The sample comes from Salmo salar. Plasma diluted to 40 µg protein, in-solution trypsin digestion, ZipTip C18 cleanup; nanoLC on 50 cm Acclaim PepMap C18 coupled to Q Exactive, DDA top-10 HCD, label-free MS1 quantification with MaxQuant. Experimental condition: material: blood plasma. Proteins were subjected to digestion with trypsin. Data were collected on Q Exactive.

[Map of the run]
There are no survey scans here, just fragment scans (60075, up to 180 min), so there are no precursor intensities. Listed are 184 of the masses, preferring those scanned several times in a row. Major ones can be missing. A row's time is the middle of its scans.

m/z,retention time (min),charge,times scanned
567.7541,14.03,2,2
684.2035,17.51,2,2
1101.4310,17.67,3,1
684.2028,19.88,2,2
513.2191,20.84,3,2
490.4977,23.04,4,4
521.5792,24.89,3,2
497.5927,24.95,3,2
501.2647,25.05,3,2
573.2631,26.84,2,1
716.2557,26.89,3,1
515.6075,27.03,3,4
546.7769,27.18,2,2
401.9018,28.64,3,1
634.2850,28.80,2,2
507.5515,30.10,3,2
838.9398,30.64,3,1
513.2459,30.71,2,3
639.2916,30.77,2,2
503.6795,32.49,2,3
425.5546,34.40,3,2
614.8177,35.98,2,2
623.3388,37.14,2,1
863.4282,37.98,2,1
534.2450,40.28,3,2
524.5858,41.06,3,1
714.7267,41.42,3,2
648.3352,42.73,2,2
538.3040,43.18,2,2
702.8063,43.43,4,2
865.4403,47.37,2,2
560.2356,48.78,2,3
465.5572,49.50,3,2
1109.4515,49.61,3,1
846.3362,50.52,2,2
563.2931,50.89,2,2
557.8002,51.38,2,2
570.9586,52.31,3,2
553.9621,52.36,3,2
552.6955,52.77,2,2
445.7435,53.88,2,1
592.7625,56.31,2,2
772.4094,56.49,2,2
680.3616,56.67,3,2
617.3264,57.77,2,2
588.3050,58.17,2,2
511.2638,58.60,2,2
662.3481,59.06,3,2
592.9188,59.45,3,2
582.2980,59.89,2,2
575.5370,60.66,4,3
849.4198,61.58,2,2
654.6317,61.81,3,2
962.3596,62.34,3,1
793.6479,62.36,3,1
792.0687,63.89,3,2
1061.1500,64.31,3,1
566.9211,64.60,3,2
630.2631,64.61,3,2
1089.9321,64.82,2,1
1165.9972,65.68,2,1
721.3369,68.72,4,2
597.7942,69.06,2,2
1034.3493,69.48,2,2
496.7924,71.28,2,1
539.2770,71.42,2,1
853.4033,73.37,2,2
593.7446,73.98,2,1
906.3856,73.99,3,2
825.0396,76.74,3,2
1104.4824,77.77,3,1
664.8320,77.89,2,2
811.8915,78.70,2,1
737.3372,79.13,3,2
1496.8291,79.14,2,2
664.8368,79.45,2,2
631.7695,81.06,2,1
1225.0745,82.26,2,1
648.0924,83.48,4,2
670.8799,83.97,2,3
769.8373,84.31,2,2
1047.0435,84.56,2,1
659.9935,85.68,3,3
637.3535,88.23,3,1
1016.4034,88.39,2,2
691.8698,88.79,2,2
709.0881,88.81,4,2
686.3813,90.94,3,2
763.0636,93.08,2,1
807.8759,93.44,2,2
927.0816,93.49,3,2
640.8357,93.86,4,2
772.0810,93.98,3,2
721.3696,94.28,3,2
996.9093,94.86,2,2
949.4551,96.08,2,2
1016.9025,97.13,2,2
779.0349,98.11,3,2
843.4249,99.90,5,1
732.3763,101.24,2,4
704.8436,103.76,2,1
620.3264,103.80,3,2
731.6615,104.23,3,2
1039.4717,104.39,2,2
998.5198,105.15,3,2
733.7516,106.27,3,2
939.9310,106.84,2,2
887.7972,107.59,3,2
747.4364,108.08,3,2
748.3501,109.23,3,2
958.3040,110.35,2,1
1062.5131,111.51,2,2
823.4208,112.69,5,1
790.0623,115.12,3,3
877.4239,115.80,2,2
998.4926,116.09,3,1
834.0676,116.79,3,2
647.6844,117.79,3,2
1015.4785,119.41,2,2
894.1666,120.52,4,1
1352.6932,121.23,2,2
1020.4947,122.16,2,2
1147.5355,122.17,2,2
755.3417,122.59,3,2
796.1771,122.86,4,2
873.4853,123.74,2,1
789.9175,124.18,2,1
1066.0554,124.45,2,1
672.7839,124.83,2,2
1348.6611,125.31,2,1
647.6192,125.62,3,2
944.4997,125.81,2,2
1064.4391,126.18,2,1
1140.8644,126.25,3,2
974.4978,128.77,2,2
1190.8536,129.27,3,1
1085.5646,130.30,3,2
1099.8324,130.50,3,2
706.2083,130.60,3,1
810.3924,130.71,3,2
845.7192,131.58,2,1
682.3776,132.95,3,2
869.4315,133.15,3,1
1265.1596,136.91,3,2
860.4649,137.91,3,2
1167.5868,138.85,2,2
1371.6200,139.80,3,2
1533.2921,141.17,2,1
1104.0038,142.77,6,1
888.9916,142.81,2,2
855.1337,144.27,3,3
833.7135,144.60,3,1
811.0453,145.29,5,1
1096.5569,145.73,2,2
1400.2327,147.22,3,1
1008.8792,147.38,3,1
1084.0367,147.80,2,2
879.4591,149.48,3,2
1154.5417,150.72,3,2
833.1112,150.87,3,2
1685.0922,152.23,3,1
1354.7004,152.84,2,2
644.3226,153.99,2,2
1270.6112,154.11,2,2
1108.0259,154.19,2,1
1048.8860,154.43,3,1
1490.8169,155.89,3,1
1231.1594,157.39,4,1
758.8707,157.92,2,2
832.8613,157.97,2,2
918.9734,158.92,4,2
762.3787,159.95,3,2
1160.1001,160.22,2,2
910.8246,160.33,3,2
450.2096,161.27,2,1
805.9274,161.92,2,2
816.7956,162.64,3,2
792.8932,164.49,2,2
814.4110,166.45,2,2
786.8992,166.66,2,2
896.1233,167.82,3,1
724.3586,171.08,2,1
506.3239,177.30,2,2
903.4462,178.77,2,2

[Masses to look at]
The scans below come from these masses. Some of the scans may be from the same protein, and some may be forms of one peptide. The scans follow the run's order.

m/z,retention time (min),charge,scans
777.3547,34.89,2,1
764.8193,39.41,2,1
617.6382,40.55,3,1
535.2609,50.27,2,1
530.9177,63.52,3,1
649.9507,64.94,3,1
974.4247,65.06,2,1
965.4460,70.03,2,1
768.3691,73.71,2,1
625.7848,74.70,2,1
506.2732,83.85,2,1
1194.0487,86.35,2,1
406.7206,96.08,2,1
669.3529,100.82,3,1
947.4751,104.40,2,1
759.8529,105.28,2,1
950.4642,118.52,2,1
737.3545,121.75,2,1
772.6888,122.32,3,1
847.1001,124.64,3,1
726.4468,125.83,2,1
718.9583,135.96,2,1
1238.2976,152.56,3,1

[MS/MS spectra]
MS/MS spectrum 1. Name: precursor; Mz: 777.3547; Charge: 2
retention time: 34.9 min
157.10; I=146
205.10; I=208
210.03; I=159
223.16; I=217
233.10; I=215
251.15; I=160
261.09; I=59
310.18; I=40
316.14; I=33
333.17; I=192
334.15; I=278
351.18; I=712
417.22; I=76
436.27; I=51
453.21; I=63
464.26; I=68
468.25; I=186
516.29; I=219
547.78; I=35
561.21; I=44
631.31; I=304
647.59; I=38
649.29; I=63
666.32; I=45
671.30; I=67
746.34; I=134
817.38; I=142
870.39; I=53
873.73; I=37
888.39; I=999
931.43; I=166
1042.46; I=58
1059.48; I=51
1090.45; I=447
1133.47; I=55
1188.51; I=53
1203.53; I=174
Plausible peptides:
* VNHISDPC[Carbamidomethyl]YGTYK (prob. 99%)
Fragment matches:
157.10; I=146 = ?
205.10; I=208 = ?
210.03; I=159 = ?
223.16; I=217 = int. HI-CO
233.10; I=215 = ?
251.15; I=160 = int. HI
261.09; I=59 = ?
310.18; I=40 = y2+
316.14; I=33 = ?
333.17; I=192 = b3-H2O+
334.15; I=278 = b3-NH3+
351.18; I=712 = b3+
417.22; I=76 = ?
436.27; I=51 = a4+
453.21; I=63 = int. HISD
464.26; I=68 = b4+
468.25; I=186 = y4+
516.29; I=219 = ?
547.78; I=35 = ?
561.21; I=44 = ?
631.31; I=304 = y5+
647.59; I=38 = ?
649.29; I=63 = b6-NH3+
666.32; I=45 = b6+
671.30; I=67 = ?
746.34; I=134 = b7-NH3+
817.38; I=142 = ?
870.39; I=53 = y7-H2O+
873.73; I=37 = ?
888.39; I=999 = y7+
931.43; I=166 = ?
1042.46; I=58 = ?
1059.48; I=51 = ?
1090.45; I=447 = y9+
1133.47; I=55 = ?
1188.51; I=53 = ?
1203.53; I=174 = y10+
Probable co-eluting peptide: TMMEQNADDVQNR, 2+, precursor 776.33. Ions: 233.10: b2+; 417.22: y3+; 516.29: y4+; 817.38: y7+; 931.43: y8+; 1059.48: y9+

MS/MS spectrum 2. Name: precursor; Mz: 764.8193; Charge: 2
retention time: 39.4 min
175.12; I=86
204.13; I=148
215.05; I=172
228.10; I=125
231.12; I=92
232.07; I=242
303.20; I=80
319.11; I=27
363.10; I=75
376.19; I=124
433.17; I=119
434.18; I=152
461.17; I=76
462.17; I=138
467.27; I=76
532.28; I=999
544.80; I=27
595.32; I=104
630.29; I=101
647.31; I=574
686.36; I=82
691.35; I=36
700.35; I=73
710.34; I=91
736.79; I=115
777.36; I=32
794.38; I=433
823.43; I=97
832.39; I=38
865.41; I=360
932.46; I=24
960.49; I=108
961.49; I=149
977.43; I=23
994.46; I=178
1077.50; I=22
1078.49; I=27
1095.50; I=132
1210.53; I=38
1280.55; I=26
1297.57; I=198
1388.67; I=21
Plausible peptides:
* AC[Carbamidomethyl]SDTEAFN[Deamidated]GVSNR (prob. 99%)
Fragment matches:
175.12; I=86 = y1+
204.13; I=148 = ?
215.05; I=172 = ?
228.10; I=125 = ?
231.12; I=92 = ?
232.07; I=242 = b2+
303.20; I=80 = ?
319.11; I=27 = b3+
363.10; I=75 = int. C[Carbamidomethyl]SD
376.19; I=124 = y3+
433.17; I=119 = ?
434.18; I=152 = ?
461.17; I=76 = ?
462.17; I=138 = ?
467.27; I=76 = ?
532.28; I=999 = y5+
544.80; I=27 = ?
595.32; I=104 = ?
630.29; I=101 = y6-NH3+
647.31; I=574 = y6+
686.36; I=82 = ?
691.35; I=36 = ?
700.35; I=73 = ?
710.34; I=91 = ?
736.79; I=115 = ?
777.36; I=32 = y7-NH3+
794.38; I=433 = y7+
823.43; I=97 = ?
832.39; I=38 = ?
865.41; I=360 = y8+
932.46; I=24 = ?
960.49; I=108 = ?
961.49; I=149 = ?
977.43; I=23 = y9-NH3+
994.46; I=178 = y9+
1077.50; I=22 = y10-H2O+
1078.49; I=27 = y10-NH3+
1095.50; I=132 = y10+
1210.53; I=38 = y11+
1280.55; I=26 = ?
1297.57; I=198 = y12+
1388.67; I=21 = ?

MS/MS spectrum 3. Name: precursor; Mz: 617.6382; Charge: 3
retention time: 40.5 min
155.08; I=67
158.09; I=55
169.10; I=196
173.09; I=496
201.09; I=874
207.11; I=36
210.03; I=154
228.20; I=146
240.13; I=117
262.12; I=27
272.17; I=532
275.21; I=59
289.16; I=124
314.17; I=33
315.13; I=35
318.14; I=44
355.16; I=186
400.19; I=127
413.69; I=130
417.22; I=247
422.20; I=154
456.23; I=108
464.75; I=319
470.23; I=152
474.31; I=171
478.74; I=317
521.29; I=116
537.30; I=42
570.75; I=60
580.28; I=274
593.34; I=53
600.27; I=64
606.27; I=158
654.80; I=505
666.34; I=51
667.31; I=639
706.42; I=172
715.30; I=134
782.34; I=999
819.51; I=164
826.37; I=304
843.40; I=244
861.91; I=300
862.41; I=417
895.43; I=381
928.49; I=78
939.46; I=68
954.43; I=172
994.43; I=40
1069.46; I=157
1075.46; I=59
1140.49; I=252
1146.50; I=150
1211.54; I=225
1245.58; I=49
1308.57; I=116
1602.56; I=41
Plausible peptides:
* KDGREQELIDSYQGGR (prob. 99%)
Fragment matches:
155.08; I=67 = ?
158.09; I=55 = y1-NH3+
169.10; I=196 = ?
173.09; I=496 = ?
201.09; I=874 = ?
207.11; I=36 = ?
210.03; I=154 = ?
228.20; I=146 = ?
240.13; I=117 = ?
262.12; I=27 = ?
272.17; I=532 = ?
275.21; I=59 = ?
289.16; I=124 = y3+
314.17; I=33 = ?
315.13; I=35 = ?
318.14; I=44 = ?
355.16; I=186 = ?
400.19; I=127 = y4-NH3+
413.69; I=130 = b7-NH3++
417.22; I=247 = y4+
422.20; I=154 = b7++
456.23; I=108 = ?
464.75; I=319 = ?
470.23; I=152 = b8-NH3++
474.31; I=171 = ?
478.74; I=317 = b8++
521.29; I=116 = ?
537.30; I=42 = ?
570.75; I=60 = ?
580.28; I=274 = y5+
593.34; I=53 = ?
600.27; I=64 = ?
606.27; I=158 = ?
654.80; I=505 = ?
666.34; I=51 = ?
667.31; I=639 = y6+
706.42; I=172 = ?
715.30; I=134 = ?
782.34; I=999 = y7+
819.51; I=164 = ?
826.37; I=304 = b7-NH3+
843.40; I=244 = b7+
861.91; I=300 = y15++
862.41; I=417 = y15++ M+1
895.43; I=381 = y8+
928.49; I=78 = ?
939.46; I=68 = b8-NH3+
954.43; I=172 = ?
994.43; I=40 = ?
1069.46; I=157 = ?
1075.46; I=59 = ?
1140.49; I=252 = ?
1146.50; I=150 = ?
1211.54; I=225 = ?
1245.58; I=49 = ?
1308.57; I=116 = ?
1602.56; I=41 = ?

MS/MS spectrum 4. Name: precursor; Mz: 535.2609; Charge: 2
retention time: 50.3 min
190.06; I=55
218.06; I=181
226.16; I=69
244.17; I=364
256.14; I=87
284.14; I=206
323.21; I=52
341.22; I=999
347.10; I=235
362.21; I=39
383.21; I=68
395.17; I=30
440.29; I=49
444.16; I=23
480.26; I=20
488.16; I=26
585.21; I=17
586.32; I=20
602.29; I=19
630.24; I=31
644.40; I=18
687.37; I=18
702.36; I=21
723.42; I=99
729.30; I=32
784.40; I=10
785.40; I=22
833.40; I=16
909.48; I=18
Plausible peptides:
* C[Carbamidomethyl]GEPWVPPK (prob. 99%)
Fragment matches:
190.06; I=55 = a2+
218.06; I=181 = b2+
226.16; I=69 = y2-H2O+
244.17; I=364 = y2+
256.14; I=87 = int. PW-CO
284.14; I=206 = int. PW
323.21; I=52 = y3-H2O+
341.22; I=999 = y3+
347.10; I=235 = b3+
362.21; I=39 = y6++
383.21; I=68 = int. PWV
395.17; I=30 = ?
440.29; I=49 = y4+
444.16; I=23 = b4+
480.26; I=20 = int. PWVP
488.16; I=26 = ?
585.21; I=17 = ?
586.32; I=20 = ?
602.29; I=19 = ?
630.24; I=31 = b5+
644.40; I=18 = ?
687.37; I=18 = ?
702.36; I=21 = ?
723.42; I=99 = y6+
729.30; I=32 = b6+
784.40; I=10 = ?
785.40; I=22 = ?
833.40; I=16 = ?
909.48; I=18 = y8+

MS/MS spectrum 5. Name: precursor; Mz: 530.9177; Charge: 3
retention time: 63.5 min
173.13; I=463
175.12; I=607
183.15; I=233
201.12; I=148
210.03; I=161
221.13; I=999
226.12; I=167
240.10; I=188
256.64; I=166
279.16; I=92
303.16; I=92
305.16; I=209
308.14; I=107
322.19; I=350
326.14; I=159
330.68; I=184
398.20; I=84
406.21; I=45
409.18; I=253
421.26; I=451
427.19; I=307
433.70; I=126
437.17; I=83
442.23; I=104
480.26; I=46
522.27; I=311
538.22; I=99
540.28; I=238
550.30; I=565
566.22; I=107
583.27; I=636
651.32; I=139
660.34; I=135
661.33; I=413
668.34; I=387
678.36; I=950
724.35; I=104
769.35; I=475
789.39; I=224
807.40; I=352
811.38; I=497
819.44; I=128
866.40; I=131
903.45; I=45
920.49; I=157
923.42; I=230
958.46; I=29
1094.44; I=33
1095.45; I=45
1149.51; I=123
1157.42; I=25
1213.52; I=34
Plausible peptides:
* PDKTPEGPWC[Carbamidomethyl]FTR (prob. 98%)
Fragment matches:
173.13; I=463 = ?
175.12; I=607 = y1+
183.15; I=233 = ?
201.12; I=148 = ?
210.03; I=161 = ?
221.13; I=999 = ?
226.12; I=167 = ?
240.10; I=188 = ?
256.64; I=166 = ?
279.16; I=92 = ?
303.16; I=92 = ?
305.16; I=209 = ?
308.14; I=107 = ?
322.19; I=350 = ?
326.14; I=159 = ?
330.68; I=184 = ?
398.20; I=84 = ?
406.21; I=45 = y3-NH3+
409.18; I=253 = ?
421.26; I=451 = ?
427.19; I=307 = ?
433.70; I=126 = y6++
437.17; I=83 = ?
442.23; I=104 = b4+
480.26; I=46 = ?
522.27; I=311 = ?
538.22; I=99 = ?
540.28; I=238 = ?
550.30; I=565 = ?
566.22; I=107 = ?
583.27; I=636 = y4+
651.32; I=139 = ?
660.34; I=135 = ?
661.33; I=413 = ?
668.34; I=387 = ?
678.36; I=950 = ?
724.35; I=104 = ?
769.35; I=475 = y5+
789.39; I=224 = ?
807.40; I=352 = ?
811.38; I=497 = ?
819.44; I=128 = ?
866.40; I=131 = y6+
903.45; I=45 = ?
920.49; I=157 = ?
923.42; I=230 = y7+
958.46; I=29 = ?
1094.44; I=33 = ?
1095.45; I=45 = ?
1149.51; I=123 = y9+
1157.42; I=25 = ?
1213.52; I=34 = ?

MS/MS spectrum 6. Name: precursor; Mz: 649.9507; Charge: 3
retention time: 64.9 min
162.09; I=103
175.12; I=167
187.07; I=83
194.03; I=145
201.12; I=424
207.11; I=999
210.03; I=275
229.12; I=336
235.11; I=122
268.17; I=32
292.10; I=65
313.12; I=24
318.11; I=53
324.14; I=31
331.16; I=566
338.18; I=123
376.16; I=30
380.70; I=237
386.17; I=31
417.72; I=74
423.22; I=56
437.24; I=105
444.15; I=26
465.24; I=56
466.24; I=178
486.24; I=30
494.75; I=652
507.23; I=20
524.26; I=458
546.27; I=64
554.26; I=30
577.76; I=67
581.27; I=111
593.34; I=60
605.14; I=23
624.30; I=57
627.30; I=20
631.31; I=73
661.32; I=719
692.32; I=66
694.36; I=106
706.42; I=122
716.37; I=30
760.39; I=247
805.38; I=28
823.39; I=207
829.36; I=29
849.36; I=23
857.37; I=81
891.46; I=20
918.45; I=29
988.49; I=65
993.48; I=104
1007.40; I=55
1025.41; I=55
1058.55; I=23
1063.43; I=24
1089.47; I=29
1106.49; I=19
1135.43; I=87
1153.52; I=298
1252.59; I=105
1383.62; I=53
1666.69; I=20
Plausible peptides:
* SFGSGEMVC[Carbamidomethyl]GERPMFEK (prob. 90%)
Fragment matches:
162.09; I=103 = ?
175.12; I=167 = ?
187.07; I=83 = ?
194.03; I=145 = ?
201.12; I=424 = ?
207.11; I=999 = a2+
210.03; I=275 = ?
229.12; I=336 = ?
235.11; I=122 = b2+
268.17; I=32 = ?
292.10; I=65 = ?
313.12; I=24 = ?
318.11; I=53 = int. GEM
324.14; I=31 = ?
331.16; I=566 = ?
338.18; I=123 = ?
376.16; I=30 = ?
380.70; I=237 = ?
386.17; I=31 = ?
417.72; I=74 = ?
423.22; I=56 = y3+
437.24; I=105 = ?
444.15; I=26 = ?
465.24; I=56 = ?
466.24; I=178 = ?
486.24; I=30 = ?
494.75; I=652 = ?
507.23; I=20 = ?
524.26; I=458 = ?
546.27; I=64 = ?
554.26; I=30 = y4+
577.76; I=67 = ?
581.27; I=111 = ?
593.34; I=60 = ?
605.14; I=23 = ?
624.30; I=57 = ?
627.30; I=20 = ?
631.31; I=73 = ?
661.32; I=719 = ?
692.32; I=66 = y11++
694.36; I=106 = ?
706.42; I=122 = ?
716.37; I=30 = ?
760.39; I=247 = ?
805.38; I=28 = ?
823.39; I=207 = ?
829.36; I=29 = ?
849.36; I=23 = ?
857.37; I=81 = y15++
891.46; I=20 = ?
918.45; I=29 = y7-H2O+
988.49; I=65 = ?
993.48; I=104 = y8+
1007.40; I=55 = ?
1025.41; I=55 = ?
1058.55; I=23 = ?
1063.43; I=24 = ?
1089.47; I=29 = ?
1106.49; I=19 = ?
1135.43; I=87 = ?
1153.52; I=298 = y9+
1252.59; I=105 = y10+
1383.62; I=53 = y11+
1666.69; I=20 = ?

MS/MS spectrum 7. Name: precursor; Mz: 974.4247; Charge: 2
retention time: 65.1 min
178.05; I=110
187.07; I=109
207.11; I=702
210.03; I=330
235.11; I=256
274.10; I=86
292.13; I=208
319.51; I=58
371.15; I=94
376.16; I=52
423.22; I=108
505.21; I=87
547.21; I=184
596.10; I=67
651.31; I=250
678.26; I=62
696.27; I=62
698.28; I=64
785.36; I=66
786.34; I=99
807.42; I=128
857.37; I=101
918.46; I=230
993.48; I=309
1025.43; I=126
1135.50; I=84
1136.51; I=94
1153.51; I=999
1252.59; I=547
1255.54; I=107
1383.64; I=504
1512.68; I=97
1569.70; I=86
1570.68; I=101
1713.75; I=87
Same neutral mass as scan 6, in a different charge state and at about the same time. The peaks in common include scan 6's b2+, y3+, y8+, y9+, y10+, y11+ and y15++.
Plausible peptides:
* SFGSGEMVC[Carbamidomethyl]GERPMFEK (prob. 99%)
Fragment matches:
178.05; I=110 = ?
187.07; I=109 = int. GE
207.11; I=702 = a2+
210.03; I=330 = ?
235.11; I=256 = b2+
274.10; I=86 = int. SGE
292.13; I=208 = b3+
319.51; I=58 = ?
371.15; I=94 = ?
376.16; I=52 = ?
423.22; I=108 = y3+
505.21; I=87 = int. PMFE
547.21; I=184 = b6-H2O+
596.10; I=67 = ?
651.31; I=250 = y5+
678.26; I=62 = b7-H2O+
696.27; I=62 = b7+
698.28; I=64 = ?
785.36; I=66 = y13++
786.34; I=99 = ?
807.42; I=128 = y6+
857.37; I=101 = y15++
918.46; I=230 = y7-H2O+
993.48; I=309 = y8+
1025.43; I=126 = ?
1135.50; I=84 = y9-H2O+
1136.51; I=94 = ?
1153.51; I=999 = y9+
1252.59; I=547 = y10+
1255.54; I=107 = ?
1383.64; I=504 = y11+
1512.68; I=97 = y12+
1569.70; I=86 = y13+
1570.68; I=101 = ?
1713.75; I=87 = y15+

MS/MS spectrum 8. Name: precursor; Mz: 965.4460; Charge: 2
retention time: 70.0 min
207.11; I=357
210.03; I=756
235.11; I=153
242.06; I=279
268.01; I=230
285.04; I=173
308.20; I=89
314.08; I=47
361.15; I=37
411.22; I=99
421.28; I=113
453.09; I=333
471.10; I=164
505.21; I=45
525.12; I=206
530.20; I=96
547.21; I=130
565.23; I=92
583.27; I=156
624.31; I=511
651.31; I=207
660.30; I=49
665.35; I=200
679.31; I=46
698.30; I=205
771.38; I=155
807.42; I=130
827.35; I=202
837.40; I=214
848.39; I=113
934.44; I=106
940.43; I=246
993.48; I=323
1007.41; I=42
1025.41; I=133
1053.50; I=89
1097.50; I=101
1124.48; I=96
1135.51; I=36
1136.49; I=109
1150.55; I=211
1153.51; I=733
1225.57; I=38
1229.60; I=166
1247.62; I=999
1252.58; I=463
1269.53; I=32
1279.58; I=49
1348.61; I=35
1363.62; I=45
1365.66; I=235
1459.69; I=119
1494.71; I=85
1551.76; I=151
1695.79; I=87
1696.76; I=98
Plausible peptides:
* SFGSGELVC[Carbamidomethyl]GERPMFEK (prob. 99%)
Fragment matches:
207.11; I=357 = a2+
210.03; I=756 = ?
235.11; I=153 = b2+
242.06; I=279 = ?
268.01; I=230 = ?
285.04; I=173 = ?
308.20; I=89 = ?
314.08; I=47 = ?
361.15; I=37 = b4-H2O+
411.22; I=99 = ?
421.28; I=113 = ?
453.09; I=333 = ?
471.10; I=164 = ?
505.21; I=45 = int. PMFE
525.12; I=206 = ?
530.20; I=96 = ?
547.21; I=130 = b6-H2O+
565.23; I=92 = b6+
583.27; I=156 = ?
624.31; I=511 = ?
651.31; I=207 = y5+
660.30; I=49 = b7-H2O+
665.35; I=200 = ?
679.31; I=46 = ?
698.30; I=205 = ?
771.38; I=155 = ?
807.42; I=130 = y6+
827.35; I=202 = ?
837.40; I=214 = ?
848.39; I=113 = y15++
934.44; I=106 = ?
940.43; I=246 = ?
993.48; I=323 = y8+
1007.41; I=42 = ?
1025.41; I=133 = ?
1053.50; I=89 = ?
1097.50; I=101 = ?
1124.48; I=96 = ?
1135.51; I=36 = y9-H2O+
1136.49; I=109 = y9-NH3+
1150.55; I=211 = ?
1153.51; I=733 = y9+
1225.57; I=38 = ?
1229.60; I=166 = ?
1247.62; I=999 = ?
1252.58; I=463 = y10+
1269.53; I=32 = ?
1279.58; I=49 = b12+
1348.61; I=35 = ?
1363.62; I=45 = ?
1365.66; I=235 = y11+
1459.69; I=119 = ?
1494.71; I=85 = y12+
1551.76; I=151 = y13+
1695.79; I=87 = y15+
1696.76; I=98 = ?

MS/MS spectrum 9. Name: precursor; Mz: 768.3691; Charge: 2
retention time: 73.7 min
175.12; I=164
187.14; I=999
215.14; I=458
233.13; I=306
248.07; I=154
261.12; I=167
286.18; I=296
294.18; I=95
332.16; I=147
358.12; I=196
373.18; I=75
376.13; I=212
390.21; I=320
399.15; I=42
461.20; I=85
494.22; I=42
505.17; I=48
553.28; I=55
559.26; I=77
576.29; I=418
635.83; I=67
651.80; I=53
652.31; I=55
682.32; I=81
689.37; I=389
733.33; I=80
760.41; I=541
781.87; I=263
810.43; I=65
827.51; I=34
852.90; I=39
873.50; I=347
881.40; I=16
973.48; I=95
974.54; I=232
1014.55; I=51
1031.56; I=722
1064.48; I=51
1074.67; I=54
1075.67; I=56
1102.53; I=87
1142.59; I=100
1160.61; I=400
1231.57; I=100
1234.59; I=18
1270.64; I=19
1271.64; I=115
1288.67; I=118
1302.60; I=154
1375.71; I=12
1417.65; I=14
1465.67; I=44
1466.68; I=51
Plausible peptides:
* C[Carbamidomethyl]SQEGTLALWSQR (prob. 99%)
Fragment matches:
175.12; I=164 = y1+
187.14; I=999 = int. TL-CO
215.14; I=458 = int. TL
233.13; I=306 = ?
248.07; I=154 = b2+
261.12; I=167 = ?
286.18; I=296 = int. TLA
294.18; I=95 = ?
332.16; I=147 = ?
358.12; I=196 = b3-H2O+
373.18; I=75 = y3-NH3+
376.13; I=212 = b3+
390.21; I=320 = y3+
399.15; I=42 = ?
461.20; I=85 = ?
494.22; I=42 = ?
505.17; I=48 = b4+
553.28; I=55 = ?
559.26; I=77 = y4-NH3+
576.29; I=418 = y4+
635.83; I=67 = y11-H2O++
651.80; I=53 = ?
652.31; I=55 = ?
682.32; I=81 = ?
689.37; I=389 = y5+
733.33; I=80 = ?
760.41; I=541 = y6+
781.87; I=263 = ?
810.43; I=65 = ?
827.51; I=34 = ?
852.90; I=39 = ?
873.50; I=347 = y7+
881.40; I=16 = ?
973.48; I=95 = ?
974.54; I=232 = y8+
1014.55; I=51 = ?
1031.56; I=722 = y9+
1064.48; I=51 = ?
1074.67; I=54 = ?
1075.67; I=56 = ?
1102.53; I=87 = ?
1142.59; I=100 = y10-H2O+
1160.61; I=400 = y10+
1231.57; I=100 = ?
1234.59; I=18 = ?
1270.64; I=19 = ?
1271.64; I=115 = y11-NH3+
1288.67; I=118 = y11+
1302.60; I=154 = ?
1375.71; I=12 = ?
1417.65; I=14 = ?
1465.67; I=44 = ?
1466.68; I=51 = ?

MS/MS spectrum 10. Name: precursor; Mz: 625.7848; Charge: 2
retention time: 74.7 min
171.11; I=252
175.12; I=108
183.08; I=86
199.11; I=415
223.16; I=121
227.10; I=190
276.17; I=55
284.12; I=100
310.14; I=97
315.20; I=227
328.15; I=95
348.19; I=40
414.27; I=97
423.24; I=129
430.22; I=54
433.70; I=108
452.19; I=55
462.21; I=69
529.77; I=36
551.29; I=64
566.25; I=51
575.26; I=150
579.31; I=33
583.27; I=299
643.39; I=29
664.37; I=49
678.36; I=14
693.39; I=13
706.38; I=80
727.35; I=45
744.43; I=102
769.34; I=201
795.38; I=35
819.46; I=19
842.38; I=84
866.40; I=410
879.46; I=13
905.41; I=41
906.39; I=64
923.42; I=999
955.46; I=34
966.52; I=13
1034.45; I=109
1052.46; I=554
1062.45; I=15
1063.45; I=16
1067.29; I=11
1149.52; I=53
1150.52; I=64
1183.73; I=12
Against scan 5, this peptide measures about 340.18 Da lighter. The peaks in common include scan 5's y1+, y4+, y5+, y6+, y6++, y7+ and y9+.
Plausible peptides:
* TPEGPWC[Carbamidomethyl]FTR (prob. 99%)
Fragment matches:
171.11; I=252 = a2+
175.12; I=108 = y1+
183.08; I=86 = ?
199.11; I=415 = b2+
223.16; I=121 = ?
227.10; I=190 = int. PE
276.17; I=55 = y2+
284.12; I=100 = int. PEG
310.14; I=97 = b3-H2O+
315.20; I=227 = ?
328.15; I=95 = b3+
348.19; I=40 = ?
414.27; I=97 = ?
423.24; I=129 = y3+
430.22; I=54 = ?
433.70; I=108 = y6++
452.19; I=55 = ?
462.21; I=69 = y7++
529.77; I=36 = ?
551.29; I=64 = ?
566.25; I=51 = ?
575.26; I=150 = y9++
579.31; I=33 = ?
583.27; I=299 = y4+
643.39; I=29 = ?
664.37; I=49 = ?
678.36; I=14 = ?
693.39; I=13 = ?
706.38; I=80 = ?
727.35; I=45 = ?
744.43; I=102 = ?
769.34; I=201 = y5+
795.38; I=35 = ?
819.46; I=19 = ?
842.38; I=84 = ?
866.40; I=410 = y6+
879.46; I=13 = ?
905.41; I=41 = y7-H2O+
906.39; I=64 = y7-NH3+
923.42; I=999 = y7+
955.46; I=34 = ?
966.52; I=13 = ?
1034.45; I=109 = y8-H2O+
1052.46; I=554 = y8+
1062.45; I=15 = ?
1063.45; I=16 = ?
1067.29; I=11 = ?
1149.52; I=53 = y9+
1150.52; I=64 = y9+ M+1
1183.73; I=12 = ?

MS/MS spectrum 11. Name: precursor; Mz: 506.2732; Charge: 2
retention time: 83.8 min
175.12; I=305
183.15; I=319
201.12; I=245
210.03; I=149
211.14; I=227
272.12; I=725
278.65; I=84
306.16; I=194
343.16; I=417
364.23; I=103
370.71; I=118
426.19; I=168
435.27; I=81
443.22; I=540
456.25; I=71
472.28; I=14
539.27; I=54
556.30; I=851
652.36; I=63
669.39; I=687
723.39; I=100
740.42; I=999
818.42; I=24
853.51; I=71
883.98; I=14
Plausible peptides:
* [Carbamyl]-DIALLHMR (prob. 90%)
Fragment matches:
175.12; I=305 = y1+
183.15; I=319 = ?
201.12; I=245 = ?
210.03; I=149 = ?
211.14; I=227 = ?
272.12; I=725 = b2+
278.65; I=84 = y4++
306.16; I=194 = y2+
343.16; I=417 = b3+
364.23; I=103 = int. LLH
370.71; I=118 = y6++
426.19; I=168 = y3-NH3+
435.27; I=81 = ?
443.22; I=540 = y3+
456.25; I=71 = b4+
472.28; I=14 = ?
539.27; I=54 = y4-NH3+
556.30; I=851 = y4+
652.36; I=63 = y5-NH3+
669.39; I=687 = y5+
723.39; I=100 = y6-NH3+
740.42; I=999 = y6+
818.42; I=24 = ?
853.51; I=71 = y7+
883.98; I=14 = ?

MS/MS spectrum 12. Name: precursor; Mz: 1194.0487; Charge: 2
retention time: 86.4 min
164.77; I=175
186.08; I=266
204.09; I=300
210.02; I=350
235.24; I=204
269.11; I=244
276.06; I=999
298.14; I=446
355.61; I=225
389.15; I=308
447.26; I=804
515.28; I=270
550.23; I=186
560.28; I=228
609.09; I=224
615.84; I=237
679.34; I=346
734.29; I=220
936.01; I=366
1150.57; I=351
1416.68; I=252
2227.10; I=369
Plausible peptides:
* DC[Carbamidomethyl]LANNGLDYTGDLSVTMN[Deamidated]GKK (prob. 40%)
Fragment matches:
164.77; I=175 = ?
186.08; I=266 = ?
204.09; I=300 = ?
210.02; I=350 = ?
235.24; I=204 = ?
269.11; I=244 = ?
276.06; I=999 = b2+
298.14; I=446 = ?
355.61; I=225 = ?
389.15; I=308 = b3+
447.26; I=804 = y4+
515.28; I=270 = ?
550.23; I=186 = ?
560.28; I=228 = ?
609.09; I=224 = ?
615.84; I=237 = ?
679.34; I=346 = y6+
734.29; I=220 = ?
936.01; I=366 = ?
1150.57; I=351 = y11+
1416.68; I=252 = ?
2227.10; I=369 = ?

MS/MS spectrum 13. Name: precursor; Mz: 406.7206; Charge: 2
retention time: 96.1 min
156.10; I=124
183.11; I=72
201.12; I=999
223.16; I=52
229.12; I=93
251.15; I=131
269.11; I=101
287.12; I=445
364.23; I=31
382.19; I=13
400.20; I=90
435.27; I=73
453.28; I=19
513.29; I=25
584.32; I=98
Plausible peptides:
* DIALLHM (prob. 98%)
Fragment matches:
156.10; I=124 = ?
183.11; I=72 = ?
201.12; I=999 = a2+
223.16; I=52 = int. LH-CO
229.12; I=93 = b2+
251.15; I=131 = int. LH
269.11; I=101 = y2-H2O+
287.12; I=445 = y2+
364.23; I=31 = int. LLH
382.19; I=13 = y3-H2O+
400.20; I=90 = y3+
435.27; I=73 = int. ALLH
453.28; I=19 = ?
513.29; I=25 = y4+
584.32; I=98 = y5+

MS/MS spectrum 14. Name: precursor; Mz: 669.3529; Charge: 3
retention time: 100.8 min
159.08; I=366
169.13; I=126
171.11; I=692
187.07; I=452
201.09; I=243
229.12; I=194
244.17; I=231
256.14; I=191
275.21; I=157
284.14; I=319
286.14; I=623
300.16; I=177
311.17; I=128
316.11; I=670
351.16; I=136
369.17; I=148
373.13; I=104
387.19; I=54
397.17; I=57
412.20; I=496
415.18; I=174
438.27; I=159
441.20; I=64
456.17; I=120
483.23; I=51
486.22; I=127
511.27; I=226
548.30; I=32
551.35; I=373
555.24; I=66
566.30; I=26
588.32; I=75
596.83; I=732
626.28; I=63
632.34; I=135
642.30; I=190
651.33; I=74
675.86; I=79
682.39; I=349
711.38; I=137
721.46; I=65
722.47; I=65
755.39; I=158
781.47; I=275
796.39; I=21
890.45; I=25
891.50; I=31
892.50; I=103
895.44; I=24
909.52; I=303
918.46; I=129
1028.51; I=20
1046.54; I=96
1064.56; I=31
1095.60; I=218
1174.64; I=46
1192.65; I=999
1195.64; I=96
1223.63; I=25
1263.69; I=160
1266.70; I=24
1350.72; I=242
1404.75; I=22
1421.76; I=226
Plausible peptides:
* GIDAEVASAPWQVMLYKK (prob. 95%)
Fragment matches:
159.08; I=366 = int. AS
169.13; I=126 = ?
171.11; I=692 = b2+
187.07; I=452 = int. DA
201.09; I=243 = int. AE
229.12; I=194 = int. ID
244.17; I=231 = ?
256.14; I=191 = int. PW-CO
275.21; I=157 = y2+
284.14; I=319 = int. PW
286.14; I=623 = b3+
300.16; I=177 = int. IDA
311.17; I=128 = ?
316.11; I=670 = int. DAE
351.16; I=136 = ?
369.17; I=148 = ?
373.13; I=104 = ?
387.19; I=54 = int. EVAS
397.17; I=57 = ?
412.20; I=496 = int. PWQ
415.18; I=174 = int. DAEV
438.27; I=159 = y3+
441.20; I=64 = ?
456.17; I=120 = ?
483.23; I=51 = int. APWQ
486.22; I=127 = b5+
511.27; I=226 = int. PWQV
548.30; I=32 = y8++
551.35; I=373 = y4+
555.24; I=66 = ?
566.30; I=26 = ?
588.32; I=75 = y9-NH3++
596.83; I=732 = y9++
626.28; I=63 = ?
632.34; I=135 = y10++
642.30; I=190 = int. PWQVM
651.33; I=74 = ?
675.86; I=79 = y11++
682.39; I=349 = y5+
711.38; I=137 = y12++
721.46; I=65 = ?
722.47; I=65 = ?
755.39; I=158 = int. PWQVML
781.47; I=275 = y6+
796.39; I=21 = b9-H2O+
890.45; I=25 = ?
891.50; I=31 = ?
892.50; I=103 = y7-NH3+
895.44; I=24 = ?
909.52; I=303 = y7+
918.46; I=129 = y16++
1028.51; I=20 = ?
1046.54; I=96 = ?
1064.56; I=31 = ?
1095.60; I=218 = y8+
1174.64; I=46 = ?
1192.65; I=999 = y9+
1195.64; I=96 = ?
1223.63; I=25 = ?
1263.69; I=160 = y10+
1266.70; I=24 = ?
1350.72; I=242 = y11+
1404.75; I=22 = y12-NH3+
1421.76; I=226 = y12+

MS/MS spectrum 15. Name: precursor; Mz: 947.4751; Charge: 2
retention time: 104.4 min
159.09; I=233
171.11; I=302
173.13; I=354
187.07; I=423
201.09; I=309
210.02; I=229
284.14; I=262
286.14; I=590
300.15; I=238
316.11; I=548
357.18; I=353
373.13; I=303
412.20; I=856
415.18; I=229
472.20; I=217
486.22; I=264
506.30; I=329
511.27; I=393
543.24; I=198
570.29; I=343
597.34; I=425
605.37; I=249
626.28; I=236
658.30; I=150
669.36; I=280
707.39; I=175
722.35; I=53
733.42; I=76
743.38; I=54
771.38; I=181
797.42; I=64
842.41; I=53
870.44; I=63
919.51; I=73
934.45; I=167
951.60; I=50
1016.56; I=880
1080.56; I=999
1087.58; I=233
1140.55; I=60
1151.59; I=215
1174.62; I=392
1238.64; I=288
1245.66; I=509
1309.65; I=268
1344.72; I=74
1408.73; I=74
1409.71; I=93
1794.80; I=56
Relative to scan 14, this peptide measures about 112.10 Da lighter. The peaks in common include scan 14's b2+, b3+ and b5+. Shifted by that mass: scan 14's y5+ to 570.29 (y4+ here), y6+ to 669.36 (y5+ here), y7+ to 797.42 (y6+ here), y9+ to 1080.56 (y8+ here), y10+ to 1151.59 (y9+ here).
Plausible peptides:
* GIDAEVASAPWQVM[Oxidation]LYK (prob. 99%)
Fragment matches:
159.09; I=233 = imm(W)
171.11; I=302 = b2+
173.13; I=354 = ?
187.07; I=423 = ?
201.09; I=309 = ?
210.02; I=229 = ?
284.14; I=262 = ?
286.14; I=590 = b3+
300.15; I=238 = int. IDA
316.11; I=548 = int. DAE
357.18; I=353 = b4+
373.13; I=303 = ?
412.20; I=856 = int. PWQ
415.18; I=229 = int. DAEV
472.20; I=217 = ?
486.22; I=264 = b5+
506.30; I=329 = y4-CH4SO+
511.27; I=393 = int. PWQV
543.24; I=198 = ?
570.29; I=343 = y4+
597.34; I=425 = ?
605.37; I=249 = y5-CH4SO+
626.28; I=236 = ?
658.30; I=150 = int. PWQVM[Oxidation]
669.36; I=280 = y5+
707.39; I=175 = ?
722.35; I=53 = ?
733.42; I=76 = y6-CH4SO+
743.38; I=54 = ?
771.38; I=181 = int. PWQVM[Oxidation]L
797.42; I=64 = y6+
842.41; I=53 = ?
870.44; I=63 = ?
919.51; I=73 = ?
934.45; I=167 = ?
951.60; I=50 = ?
1016.56; I=880 = y8-CH4SO+
1080.56; I=999 = y8+
1087.58; I=233 = ?
1140.55; I=60 = ?
1151.59; I=215 = y9+
1174.62; I=392 = ?
1238.64; I=288 = y10+
1245.66; I=509 = y11-CH4SO+
1309.65; I=268 = y11+
1344.72; I=74 = ?
1408.73; I=74 = y12+
1409.71; I=93 = ?
1794.80; I=56 = ?

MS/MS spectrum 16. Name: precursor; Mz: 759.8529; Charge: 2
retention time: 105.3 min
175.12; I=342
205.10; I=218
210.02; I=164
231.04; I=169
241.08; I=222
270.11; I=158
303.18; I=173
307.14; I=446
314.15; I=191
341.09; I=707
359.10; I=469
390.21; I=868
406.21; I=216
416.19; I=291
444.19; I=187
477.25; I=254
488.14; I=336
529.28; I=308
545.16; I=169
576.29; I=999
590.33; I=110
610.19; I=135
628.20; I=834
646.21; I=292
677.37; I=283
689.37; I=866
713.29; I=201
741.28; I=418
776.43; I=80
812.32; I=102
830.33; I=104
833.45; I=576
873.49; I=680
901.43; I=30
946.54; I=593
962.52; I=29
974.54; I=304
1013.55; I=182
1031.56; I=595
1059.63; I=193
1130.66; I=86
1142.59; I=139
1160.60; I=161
Relative to scan 9, the neutral mass is about 17.03 Da lighter. Recurring here: that scan's y1+, y3+, y4+, y5+, y7+, y8+, y9+ and y10+. Shifted by that mass: that scan's b2+ to 231.04, b3+ to 359.10, b4+ to 488.14.
Plausible peptides:
* C[Pyro-carbamidomethyl]SQEGTLALWSQR (prob. 75%)
Fragment matches:
175.12; I=342 = y1+
205.10; I=218 = ?
210.02; I=164 = ?
231.04; I=169 = b2+
241.08; I=222 = ?
270.11; I=158 = ?
303.18; I=173 = y2+
307.14; I=446 = ?
314.15; I=191 = ?
341.09; I=707 = b3-H2O+
359.10; I=469 = b3+
390.21; I=868 = y3+
406.21; I=216 = ?
416.19; I=291 = ?
444.19; I=187 = ?
477.25; I=254 = ?
488.14; I=336 = b4+
529.28; I=308 = ?
545.16; I=169 = b5+
576.29; I=999 = y4+
590.33; I=110 = ?
610.19; I=135 = ?
628.20; I=834 = b6-H2O+
646.21; I=292 = b6+
677.37; I=283 = ?
689.37; I=866 = y5+
713.29; I=201 = ?
741.28; I=418 = b7-H2O+
776.43; I=80 = ?
812.32; I=102 = b8-H2O+
830.33; I=104 = b8+
833.45; I=576 = ?
873.49; I=680 = y7+
901.43; I=30 = ?
946.54; I=593 = ?
962.52; I=29 = ?
974.54; I=304 = y8+
1013.55; I=182 = y9-H2O+
1031.56; I=595 = y9+
1059.63; I=193 = ?
1130.66; I=86 = ?
1142.59; I=139 = y10-H2O+
1160.60; I=161 = y10+

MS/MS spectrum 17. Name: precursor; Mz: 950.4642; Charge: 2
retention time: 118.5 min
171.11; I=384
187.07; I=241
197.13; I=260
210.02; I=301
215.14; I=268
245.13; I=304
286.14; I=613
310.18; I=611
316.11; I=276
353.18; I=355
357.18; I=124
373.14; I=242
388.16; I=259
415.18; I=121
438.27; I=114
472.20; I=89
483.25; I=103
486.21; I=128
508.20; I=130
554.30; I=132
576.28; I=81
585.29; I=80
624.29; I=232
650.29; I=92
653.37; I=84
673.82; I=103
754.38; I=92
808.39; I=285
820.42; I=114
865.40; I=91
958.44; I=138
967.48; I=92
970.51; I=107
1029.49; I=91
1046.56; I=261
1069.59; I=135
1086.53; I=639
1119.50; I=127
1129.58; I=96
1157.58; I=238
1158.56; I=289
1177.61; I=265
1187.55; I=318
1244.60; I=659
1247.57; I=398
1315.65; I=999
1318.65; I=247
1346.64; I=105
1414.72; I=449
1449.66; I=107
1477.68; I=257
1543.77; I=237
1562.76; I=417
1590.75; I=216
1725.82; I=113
Plausible peptides: unassigned

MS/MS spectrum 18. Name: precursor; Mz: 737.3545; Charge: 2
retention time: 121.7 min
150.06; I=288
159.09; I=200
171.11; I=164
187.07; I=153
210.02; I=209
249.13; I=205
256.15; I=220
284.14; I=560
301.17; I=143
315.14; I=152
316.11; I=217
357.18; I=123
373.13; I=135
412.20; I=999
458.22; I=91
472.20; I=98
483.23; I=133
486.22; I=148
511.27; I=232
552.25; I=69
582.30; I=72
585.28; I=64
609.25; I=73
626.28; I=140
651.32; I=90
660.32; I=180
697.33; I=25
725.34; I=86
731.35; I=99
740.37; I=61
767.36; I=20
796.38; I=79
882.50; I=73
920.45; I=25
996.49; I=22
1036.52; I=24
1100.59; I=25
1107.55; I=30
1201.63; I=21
Compared with scan 14, the neutral mass is about 532.34 Da lighter. Shared peaks include scan 14's b2+ and b5+. Shifted by that mass: scan 14's y6+ to 249.13 (y2+ here), y9+ to 660.32 (y5+ here), y10+ to 731.35 (y6+ here).
Plausible peptides:
* GIDAEVASAPWQVM (prob. 99%)
Fragment matches:
150.06; I=288 = y1+
159.09; I=200 = imm(W)
171.11; I=164 = b2+
187.07; I=153 = ?
210.02; I=209 = ?
249.13; I=205 = y2+
256.15; I=220 = ?
284.14; I=560 = ?
301.17; I=143 = ?
315.14; I=152 = ?
316.11; I=217 = int. DAE
357.18; I=123 = b4+
373.13; I=135 = ?
412.20; I=999 = int. PWQ
458.22; I=91 = a5+
472.20; I=98 = ?
483.23; I=133 = ?
486.22; I=148 = b5+
511.27; I=232 = int. PWQV
552.25; I=69 = ?
582.30; I=72 = ?
585.28; I=64 = b6+
609.25; I=73 = ?
626.28; I=140 = ?
651.32; I=90 = ?
660.32; I=180 = y5+
697.33; I=25 = ?
725.34; I=86 = b8-H2O+
731.35; I=99 = y6+
740.37; I=61 = ?
767.36; I=20 = ?
796.38; I=79 = b9-H2O+
882.50; I=73 = ?
920.45; I=25 = ?
996.49; I=22 = ?
1036.52; I=24 = ?
1100.59; I=25 = ?
1107.55; I=30 = ?
1201.63; I=21 = ?

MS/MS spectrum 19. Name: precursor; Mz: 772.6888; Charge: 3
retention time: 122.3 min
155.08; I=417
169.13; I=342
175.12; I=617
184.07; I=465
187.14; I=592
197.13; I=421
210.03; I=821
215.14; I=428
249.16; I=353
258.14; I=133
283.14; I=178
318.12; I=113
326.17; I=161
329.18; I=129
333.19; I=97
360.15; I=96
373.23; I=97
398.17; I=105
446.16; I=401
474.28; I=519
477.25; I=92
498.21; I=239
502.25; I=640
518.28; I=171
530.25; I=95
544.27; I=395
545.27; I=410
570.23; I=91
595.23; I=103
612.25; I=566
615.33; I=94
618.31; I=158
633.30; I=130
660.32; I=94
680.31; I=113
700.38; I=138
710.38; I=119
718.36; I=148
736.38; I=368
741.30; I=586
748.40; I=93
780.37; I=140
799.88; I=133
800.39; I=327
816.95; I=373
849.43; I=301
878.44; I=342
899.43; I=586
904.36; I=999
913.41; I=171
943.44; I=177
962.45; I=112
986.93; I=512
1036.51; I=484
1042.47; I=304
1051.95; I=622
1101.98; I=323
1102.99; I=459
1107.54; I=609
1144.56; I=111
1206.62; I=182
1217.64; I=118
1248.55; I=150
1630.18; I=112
Plausible peptides:
* ITEFNTLLDETLYENYC[Carbamidomethyl]R with a sodium ion in place of a proton (+21.982 Da) (unlocalised) (prob. 90%)
Fragment matches:
155.08; I=417 = ?
169.13; I=342 = ?
175.12; I=617 = y1+
184.07; I=465 = ?
187.14; I=592 = a2+
197.13; I=421 = b2-H2O+
210.03; I=821 = ?
215.14; I=428 = b2+
249.16; I=353 = ?
258.14; I=133 = ?
283.14; I=178 = ?
318.12; I=113 = y2-NH3+
326.17; I=161 = b3-H2O+
329.18; I=129 = int. NTL
333.19; I=97 = ?
360.15; I=96 = ?
373.23; I=97 = ?
398.17; I=105 = ?
446.16; I=401 = ?
474.28; I=519 = ?
477.25; I=92 = ?
498.21; I=239 = y3+
502.25; I=640 = ?
518.28; I=171 = ?
530.25; I=95 = ?
544.27; I=395 = ?
545.27; I=410 = ?
570.23; I=91 = ?
595.23; I=103 = y4-NH3+
612.25; I=566 = y4+
615.33; I=94 = ?
618.31; I=158 = ?
633.30; I=130 = ?
660.32; I=94 = ?
680.31; I=113 = ?
700.38; I=138 = ?
710.38; I=119 = ?
718.36; I=148 = ?
736.38; I=368 = ?
741.30; I=586 = y5+
748.40; I=93 = ?
780.37; I=140 = ?
799.88; I=133 = ?
800.39; I=327 = ?
816.95; I=373 = ?
849.43; I=301 = ?
878.44; I=342 = ?
899.43; I=586 = ?
904.36; I=999 = y6+
913.41; I=171 = y14++
943.44; I=177 = ?
962.45; I=112 = ?
986.93; I=512 = y15++
1036.51; I=484 = ?
1042.47; I=304 = y16-H2O++
1051.95; I=622 = ?
1101.98; I=323 = y17++
1102.99; I=459 = ?
1107.54; I=609 = ?
1144.56; I=111 = ?
1206.62; I=182 = ?
1217.64; I=118 = ?
1248.55; I=150 = ?
1630.18; I=112 = ?

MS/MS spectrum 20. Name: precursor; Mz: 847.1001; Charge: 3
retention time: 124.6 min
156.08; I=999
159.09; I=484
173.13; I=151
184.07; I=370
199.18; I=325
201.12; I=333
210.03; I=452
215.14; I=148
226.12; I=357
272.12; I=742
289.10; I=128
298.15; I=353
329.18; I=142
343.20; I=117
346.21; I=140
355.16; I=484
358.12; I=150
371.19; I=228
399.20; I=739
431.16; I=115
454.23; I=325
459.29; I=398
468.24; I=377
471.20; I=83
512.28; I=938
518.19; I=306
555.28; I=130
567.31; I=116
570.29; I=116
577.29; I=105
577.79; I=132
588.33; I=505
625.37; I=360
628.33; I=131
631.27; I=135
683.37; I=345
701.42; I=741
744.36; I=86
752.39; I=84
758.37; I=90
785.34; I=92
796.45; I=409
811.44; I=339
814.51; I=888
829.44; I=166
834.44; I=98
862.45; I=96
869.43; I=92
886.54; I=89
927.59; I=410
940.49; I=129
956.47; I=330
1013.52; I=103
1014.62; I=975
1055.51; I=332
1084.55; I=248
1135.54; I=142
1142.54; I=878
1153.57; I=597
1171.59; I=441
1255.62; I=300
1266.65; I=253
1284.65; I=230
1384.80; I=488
Plausible peptides:
* KSPQELLC[Carbamidomethyl]GASLISDEWILTAAH (prob. 99%)
Fragment matches:
156.08; I=999 = y1+
159.09; I=484 = imm(W)
173.13; I=151 = int. SL-CO
184.07; I=370 = ?
199.18; I=325 = ?
201.12; I=333 = int. SL
210.03; I=452 = ?
215.14; I=148 = int. LT
226.12; I=357 = int. PQ
272.12; I=742 = ?
289.10; I=128 = int. C[Carbamidomethyl]GA
298.15; I=353 = y3+
329.18; I=142 = int. GASL
343.20; I=117 = ?
346.21; I=140 = ?
355.16; I=484 = int. PQE
358.12; I=150 = ?
371.19; I=228 = int. QEL
399.20; I=739 = y4+
431.16; I=115 = int. DEW
454.23; I=325 = ?
459.29; I=398 = ?
468.24; I=377 = int. PQEL
471.20; I=83 = ?
512.28; I=938 = y5+
518.19; I=306 = int. SDEW
555.28; I=130 = ?
567.31; I=116 = ?
570.29; I=116 = b5+
577.29; I=105 = b11-H2O++
577.79; I=132 = b11-NH3++
588.33; I=505 = ?
625.37; I=360 = y6+
628.33; I=131 = ?
631.27; I=135 = ?
683.37; I=345 = b6+
701.42; I=741 = ?
744.36; I=86 = ?
752.39; I=84 = ?
758.37; I=90 = ?
785.34; I=92 = ?
796.45; I=409 = b7+
811.44; I=339 = y7+
814.51; I=888 = ?
829.44; I=166 = ?
834.44; I=98 = ?
862.45; I=96 = ?
869.43; I=92 = ?
886.54; I=89 = ?
927.59; I=410 = ?
940.49; I=129 = y8+
956.47; I=330 = b8+
1013.52; I=103 = b9+
1014.62; I=975 = ?
1055.51; I=332 = y9+
1084.55; I=248 = b10+
1135.54; I=142 = ?
1142.54; I=878 = y10+
1153.57; I=597 = b11-H2O+
1171.59; I=441 = b11+
1255.62; I=300 = y11+
1266.65; I=253 = b12-H2O+
1284.65; I=230 = b12+
1384.80; I=488 = ?

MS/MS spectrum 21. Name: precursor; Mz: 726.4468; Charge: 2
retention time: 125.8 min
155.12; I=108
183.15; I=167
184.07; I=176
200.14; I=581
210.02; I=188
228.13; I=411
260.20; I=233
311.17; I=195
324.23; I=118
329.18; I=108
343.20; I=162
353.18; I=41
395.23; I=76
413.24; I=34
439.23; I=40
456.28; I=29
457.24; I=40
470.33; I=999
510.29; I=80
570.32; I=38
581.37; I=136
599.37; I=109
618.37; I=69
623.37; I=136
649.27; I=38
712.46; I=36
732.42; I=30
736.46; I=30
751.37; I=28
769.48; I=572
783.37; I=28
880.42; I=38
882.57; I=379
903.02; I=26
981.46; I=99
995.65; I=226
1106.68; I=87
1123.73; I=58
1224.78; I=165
Plausible peptides:
* NLTQLLGLEPLLK (prob. 99%)
Fragment matches:
155.12; I=108 = ?
183.15; I=167 = ?
184.07; I=176 = ?
200.14; I=581 = a2+
210.02; I=188 = ?
228.13; I=411 = b2+
260.20; I=233 = y2+
311.17; I=195 = b3-H2O+
324.23; I=118 = int. PLL
329.18; I=108 = b3+
343.20; I=162 = int. LTQ
353.18; I=41 = ?
395.23; I=76 = ?
413.24; I=34 = int. LGLE
439.23; I=40 = b4-H2O+
456.28; I=29 = ?
457.24; I=40 = b4+
470.33; I=999 = y4+
510.29; I=80 = ?
570.32; I=38 = b5+
581.37; I=136 = y5-H2O+
599.37; I=109 = y5+
618.37; I=69 = ?
623.37; I=136 = ?
649.27; I=38 = ?
712.46; I=36 = y6+
732.42; I=30 = ?
736.46; I=30 = ?
751.37; I=28 = ?
769.48; I=572 = y7+
783.37; I=28 = ?
880.42; I=38 = ?
882.57; I=379 = y8+
903.02; I=26 = ?
981.46; I=99 = ?
995.65; I=226 = y9+
1106.68; I=87 = y10-NH3+
1123.73; I=58 = ?
1224.78; I=165 = ?

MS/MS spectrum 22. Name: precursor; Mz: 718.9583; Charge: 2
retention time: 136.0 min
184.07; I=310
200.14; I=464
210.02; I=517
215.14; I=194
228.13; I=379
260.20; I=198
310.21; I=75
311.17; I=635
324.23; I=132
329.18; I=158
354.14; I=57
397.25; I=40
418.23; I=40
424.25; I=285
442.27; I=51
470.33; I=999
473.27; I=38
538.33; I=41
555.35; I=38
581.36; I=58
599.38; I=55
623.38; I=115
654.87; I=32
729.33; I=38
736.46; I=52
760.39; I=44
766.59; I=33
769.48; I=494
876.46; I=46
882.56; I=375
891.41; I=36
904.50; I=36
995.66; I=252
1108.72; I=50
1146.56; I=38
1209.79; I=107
Plausible peptides:
* NLTLLLGLEPLLK (prob. 99%)
Fragment matches:
184.07; I=310 = ?
200.14; I=464 = a2+
210.02; I=517 = ?
215.14; I=194 = int. LT
228.13; I=379 = b2+
260.20; I=198 = y2+
310.21; I=75 = ?
311.17; I=635 = b3-H2O+
324.23; I=132 = int. PLL
329.18; I=158 = b3+
354.14; I=57 = ?
397.25; I=40 = ?
418.23; I=40 = ?
424.25; I=285 = b4-H2O+
442.27; I=51 = b4+
470.33; I=999 = y4+
473.27; I=38 = ?
538.33; I=41 = b5-NH3+
555.35; I=38 = b5+
581.36; I=58 = y5-H2O+
599.38; I=55 = y5+
623.38; I=115 = ?
654.87; I=32 = ?
729.33; I=38 = ?
736.46; I=52 = ?
760.39; I=44 = ?
766.59; I=33 = ?
769.48; I=494 = y7+
876.46; I=46 = ?
882.56; I=375 = y8+
891.41; I=36 = ?
904.50; I=36 = ?
995.66; I=252 = y9+
1108.72; I=50 = ?
1146.56; I=38 = ?
1209.79; I=107 = y11+

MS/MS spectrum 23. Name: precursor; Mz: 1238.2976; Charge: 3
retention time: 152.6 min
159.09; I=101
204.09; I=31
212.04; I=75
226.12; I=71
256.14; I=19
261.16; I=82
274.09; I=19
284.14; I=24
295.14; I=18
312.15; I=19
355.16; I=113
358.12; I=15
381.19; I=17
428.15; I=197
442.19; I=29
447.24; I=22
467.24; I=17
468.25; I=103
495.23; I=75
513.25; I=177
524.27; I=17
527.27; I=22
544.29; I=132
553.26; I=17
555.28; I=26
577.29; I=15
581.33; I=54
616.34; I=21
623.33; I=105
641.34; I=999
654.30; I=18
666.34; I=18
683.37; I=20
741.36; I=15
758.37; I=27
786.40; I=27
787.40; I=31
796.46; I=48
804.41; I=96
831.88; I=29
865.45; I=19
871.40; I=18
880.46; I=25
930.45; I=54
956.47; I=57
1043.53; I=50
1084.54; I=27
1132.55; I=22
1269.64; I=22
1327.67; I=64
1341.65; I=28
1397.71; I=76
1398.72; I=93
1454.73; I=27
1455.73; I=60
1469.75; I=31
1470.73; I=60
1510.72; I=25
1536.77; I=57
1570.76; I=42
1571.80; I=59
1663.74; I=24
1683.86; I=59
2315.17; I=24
Plausible peptides:
* KSPQELLC[Carbamidomethyl]GASLISDEWILTAAHC[Carbamidomethyl]ILYPPWNK isolated at M+2 (prob. 90%)
Fragment matches:
159.09; I=101 = imm(W)
204.09; I=31 = ?
212.04; I=75 = ?
226.12; I=71 = int. PQ
256.14; I=19 = int. PW-CO
261.16; I=82 = y2+
274.09; I=19 = ?
284.14; I=24 = int. PW
295.14; I=18 = ?
312.15; I=19 = ?
355.16; I=113 = int. PQE
358.12; I=15 = ?
381.19; I=17 = int. PPW
428.15; I=197 = ?
442.19; I=29 = int. SPQE
447.24; I=22 = y3+
467.24; I=17 = ?
468.25; I=103 = int. PQEL
495.23; I=75 = int. PPWN
513.25; I=177 = ?
524.27; I=17 = int. HC[Carbamidomethyl]IL
527.27; I=22 = y4-NH3+
544.29; I=132 = y4+
553.26; I=17 = b5-NH3+
555.28; I=26 = ?
577.29; I=15 = b11-H2O++
581.33; I=54 = int. PQELL
616.34; I=21 = ?
623.33; I=105 = ?
641.34; I=999 = y5+
654.30; I=18 = ?
666.34; I=18 = b6-NH3+
683.37; I=20 = b6+
741.36; I=15 = int. PQELLC[Carbamidomethyl]
758.37; I=27 = ?
786.40; I=27 = ?
787.40; I=31 = ?
796.46; I=48 = b7+
804.41; I=96 = y6+
831.88; I=29 = ?
865.45; I=19 = ?
871.40; I=18 = ?
880.46; I=25 = ?
930.45; I=54 = ?
956.47; I=57 = ?
1043.53; I=50 = ?
1084.54; I=27 = b10+
1132.55; I=22 = ?
1269.64; I=22 = ?
1327.67; I=64 = y10+
1341.65; I=28 = ?
1397.71; I=76 = b25++
1398.72; I=93 = y11+
1454.73; I=27 = ?
1455.73; I=60 = ?
1469.75; I=31 = y12+
1470.73; I=60 = ?
1510.72; I=25 = ?
1536.77; I=57 = ?
1570.76; I=42 = y13+
1571.80; I=59 = ?
1663.74; I=24 = ?
1683.86; I=59 = y14+
2315.17; I=24 = ?

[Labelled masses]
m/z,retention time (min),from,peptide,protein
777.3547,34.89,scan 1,VNHISDPC[Carbamidomethyl]YGTYK,L-rhamnose-binding lectin CSL1 isoform X1 (A0A1S3SC33)
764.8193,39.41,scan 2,AC[Carbamidomethyl]SDTEAFN[Deamidated]GVSNR,L-rhamnose-binding lectin CSL1 isoform X1 (A0A1S3SC33)
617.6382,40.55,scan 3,KDGREQELIDSYQGGR,Prothrombin (A0A1S3KUC3)
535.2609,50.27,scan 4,C[Carbamidomethyl]GEPWVPPK,Prothrombin (A0A1S3KUC3)
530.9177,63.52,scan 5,PDKTPEGPWC[Carbamidomethyl]FTR,Prothrombin (A0A1S3KUC3)
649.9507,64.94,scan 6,SFGSGEMVC[Carbamidomethyl]GERPMFEK,a variant or close relative of Prothrombin (A0A1S3KUC3)
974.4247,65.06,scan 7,SFGSGEMVC[Carbamidomethyl]GERPMFEK,a variant or close relative of Prothrombin (A0A1S3KUC3)
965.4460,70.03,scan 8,SFGSGELVC[Carbamidomethyl]GERPMFEK,Prothrombin (A0A1S3KUC3)
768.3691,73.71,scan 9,C[Carbamidomethyl]SQEGTLALWSQR,L-rhamnose-binding lectin CSL1 isoform X1 (A0A1S3SC33)
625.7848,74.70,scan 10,TPEGPWC[Carbamidomethyl]FTR,Prothrombin (A0A1S3KUC3)
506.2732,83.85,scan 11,[Carbamyl]-DIALLHMR,Prothrombin (A0A1S3KUC3)
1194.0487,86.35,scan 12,DC[Carbamidomethyl]LANNGLDYTGDLSVTMN[Deamidated]GKK (only a guess),"Prothrombin (A0A1S3KUC3), if the peptide is right"
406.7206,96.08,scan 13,DIALLHM,Prothrombin (A0A1S3KUC3)
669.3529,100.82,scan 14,GIDAEVASAPWQVMLYKK,Prothrombin (A0A1S3KUC3)
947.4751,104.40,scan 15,GIDAEVASAPWQVM[Oxidation]LYK,Prothrombin (A0A1S3KUC3)
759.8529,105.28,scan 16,C[Pyro-carbamidomethyl]SQEGTLALWSQR (uncertain),"L-rhamnose-binding lectin CSL1 isoform X1 (A0A1S3SC33), if the peptide is right"
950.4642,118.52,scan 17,unlabelled,-
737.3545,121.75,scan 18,GIDAEVASAPWQVM,Prothrombin (A0A1S3KUC3)
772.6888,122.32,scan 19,ITEFNTLLDETLYENYC[Carbamidomethyl]R with a sodium ion in place of a proton (+21.982 Da); the site is not settled,a variant or close relative of Prothrombin (A0A1S3KUC3)
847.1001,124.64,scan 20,KSPQELLC[Carbamidomethyl]GASLISDEWILTAAH,Prothrombin (A0A1S3KUC3)
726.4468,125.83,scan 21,NLTQLLGLEPLLK,a variant or close relative of Ladderlectin (A0ABM3EDF1)
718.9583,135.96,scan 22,NLTLLLGLEPLLK,Ladderlectin (A0ABM3EDF1)
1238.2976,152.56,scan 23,KSPQELLC[Carbamidomethyl]GASLISDEWILTAAHC[Carbamidomethyl]ILYPPWNK isolated at M+2,Prothrombin (A0A1S3KUC3)

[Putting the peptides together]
- Scans 1, 2 and 9: 3 peptides of L-rhamnose-binding lectin CSL1 isoform X1 (LOC106608489, A0A1S3SC33). These scans cover residues 78-91, 179-191 and 204-216 of its 325 residues. Scan 16 may belong here too.
- Scans 3, 4, 5, 6, 7, 8, 10, 11, 13, 14, 15, 18, 19, 20 and 23: 14 peptides of Prothrombin (LOC106561958, A0A1S3KUC3) or of its close relatives. Scan 12 may belong here too.
- Scans 21 and 22: 2 peptides of Ladderlectin (LOC106590962, A0ABM3EDF1) or of its close relatives.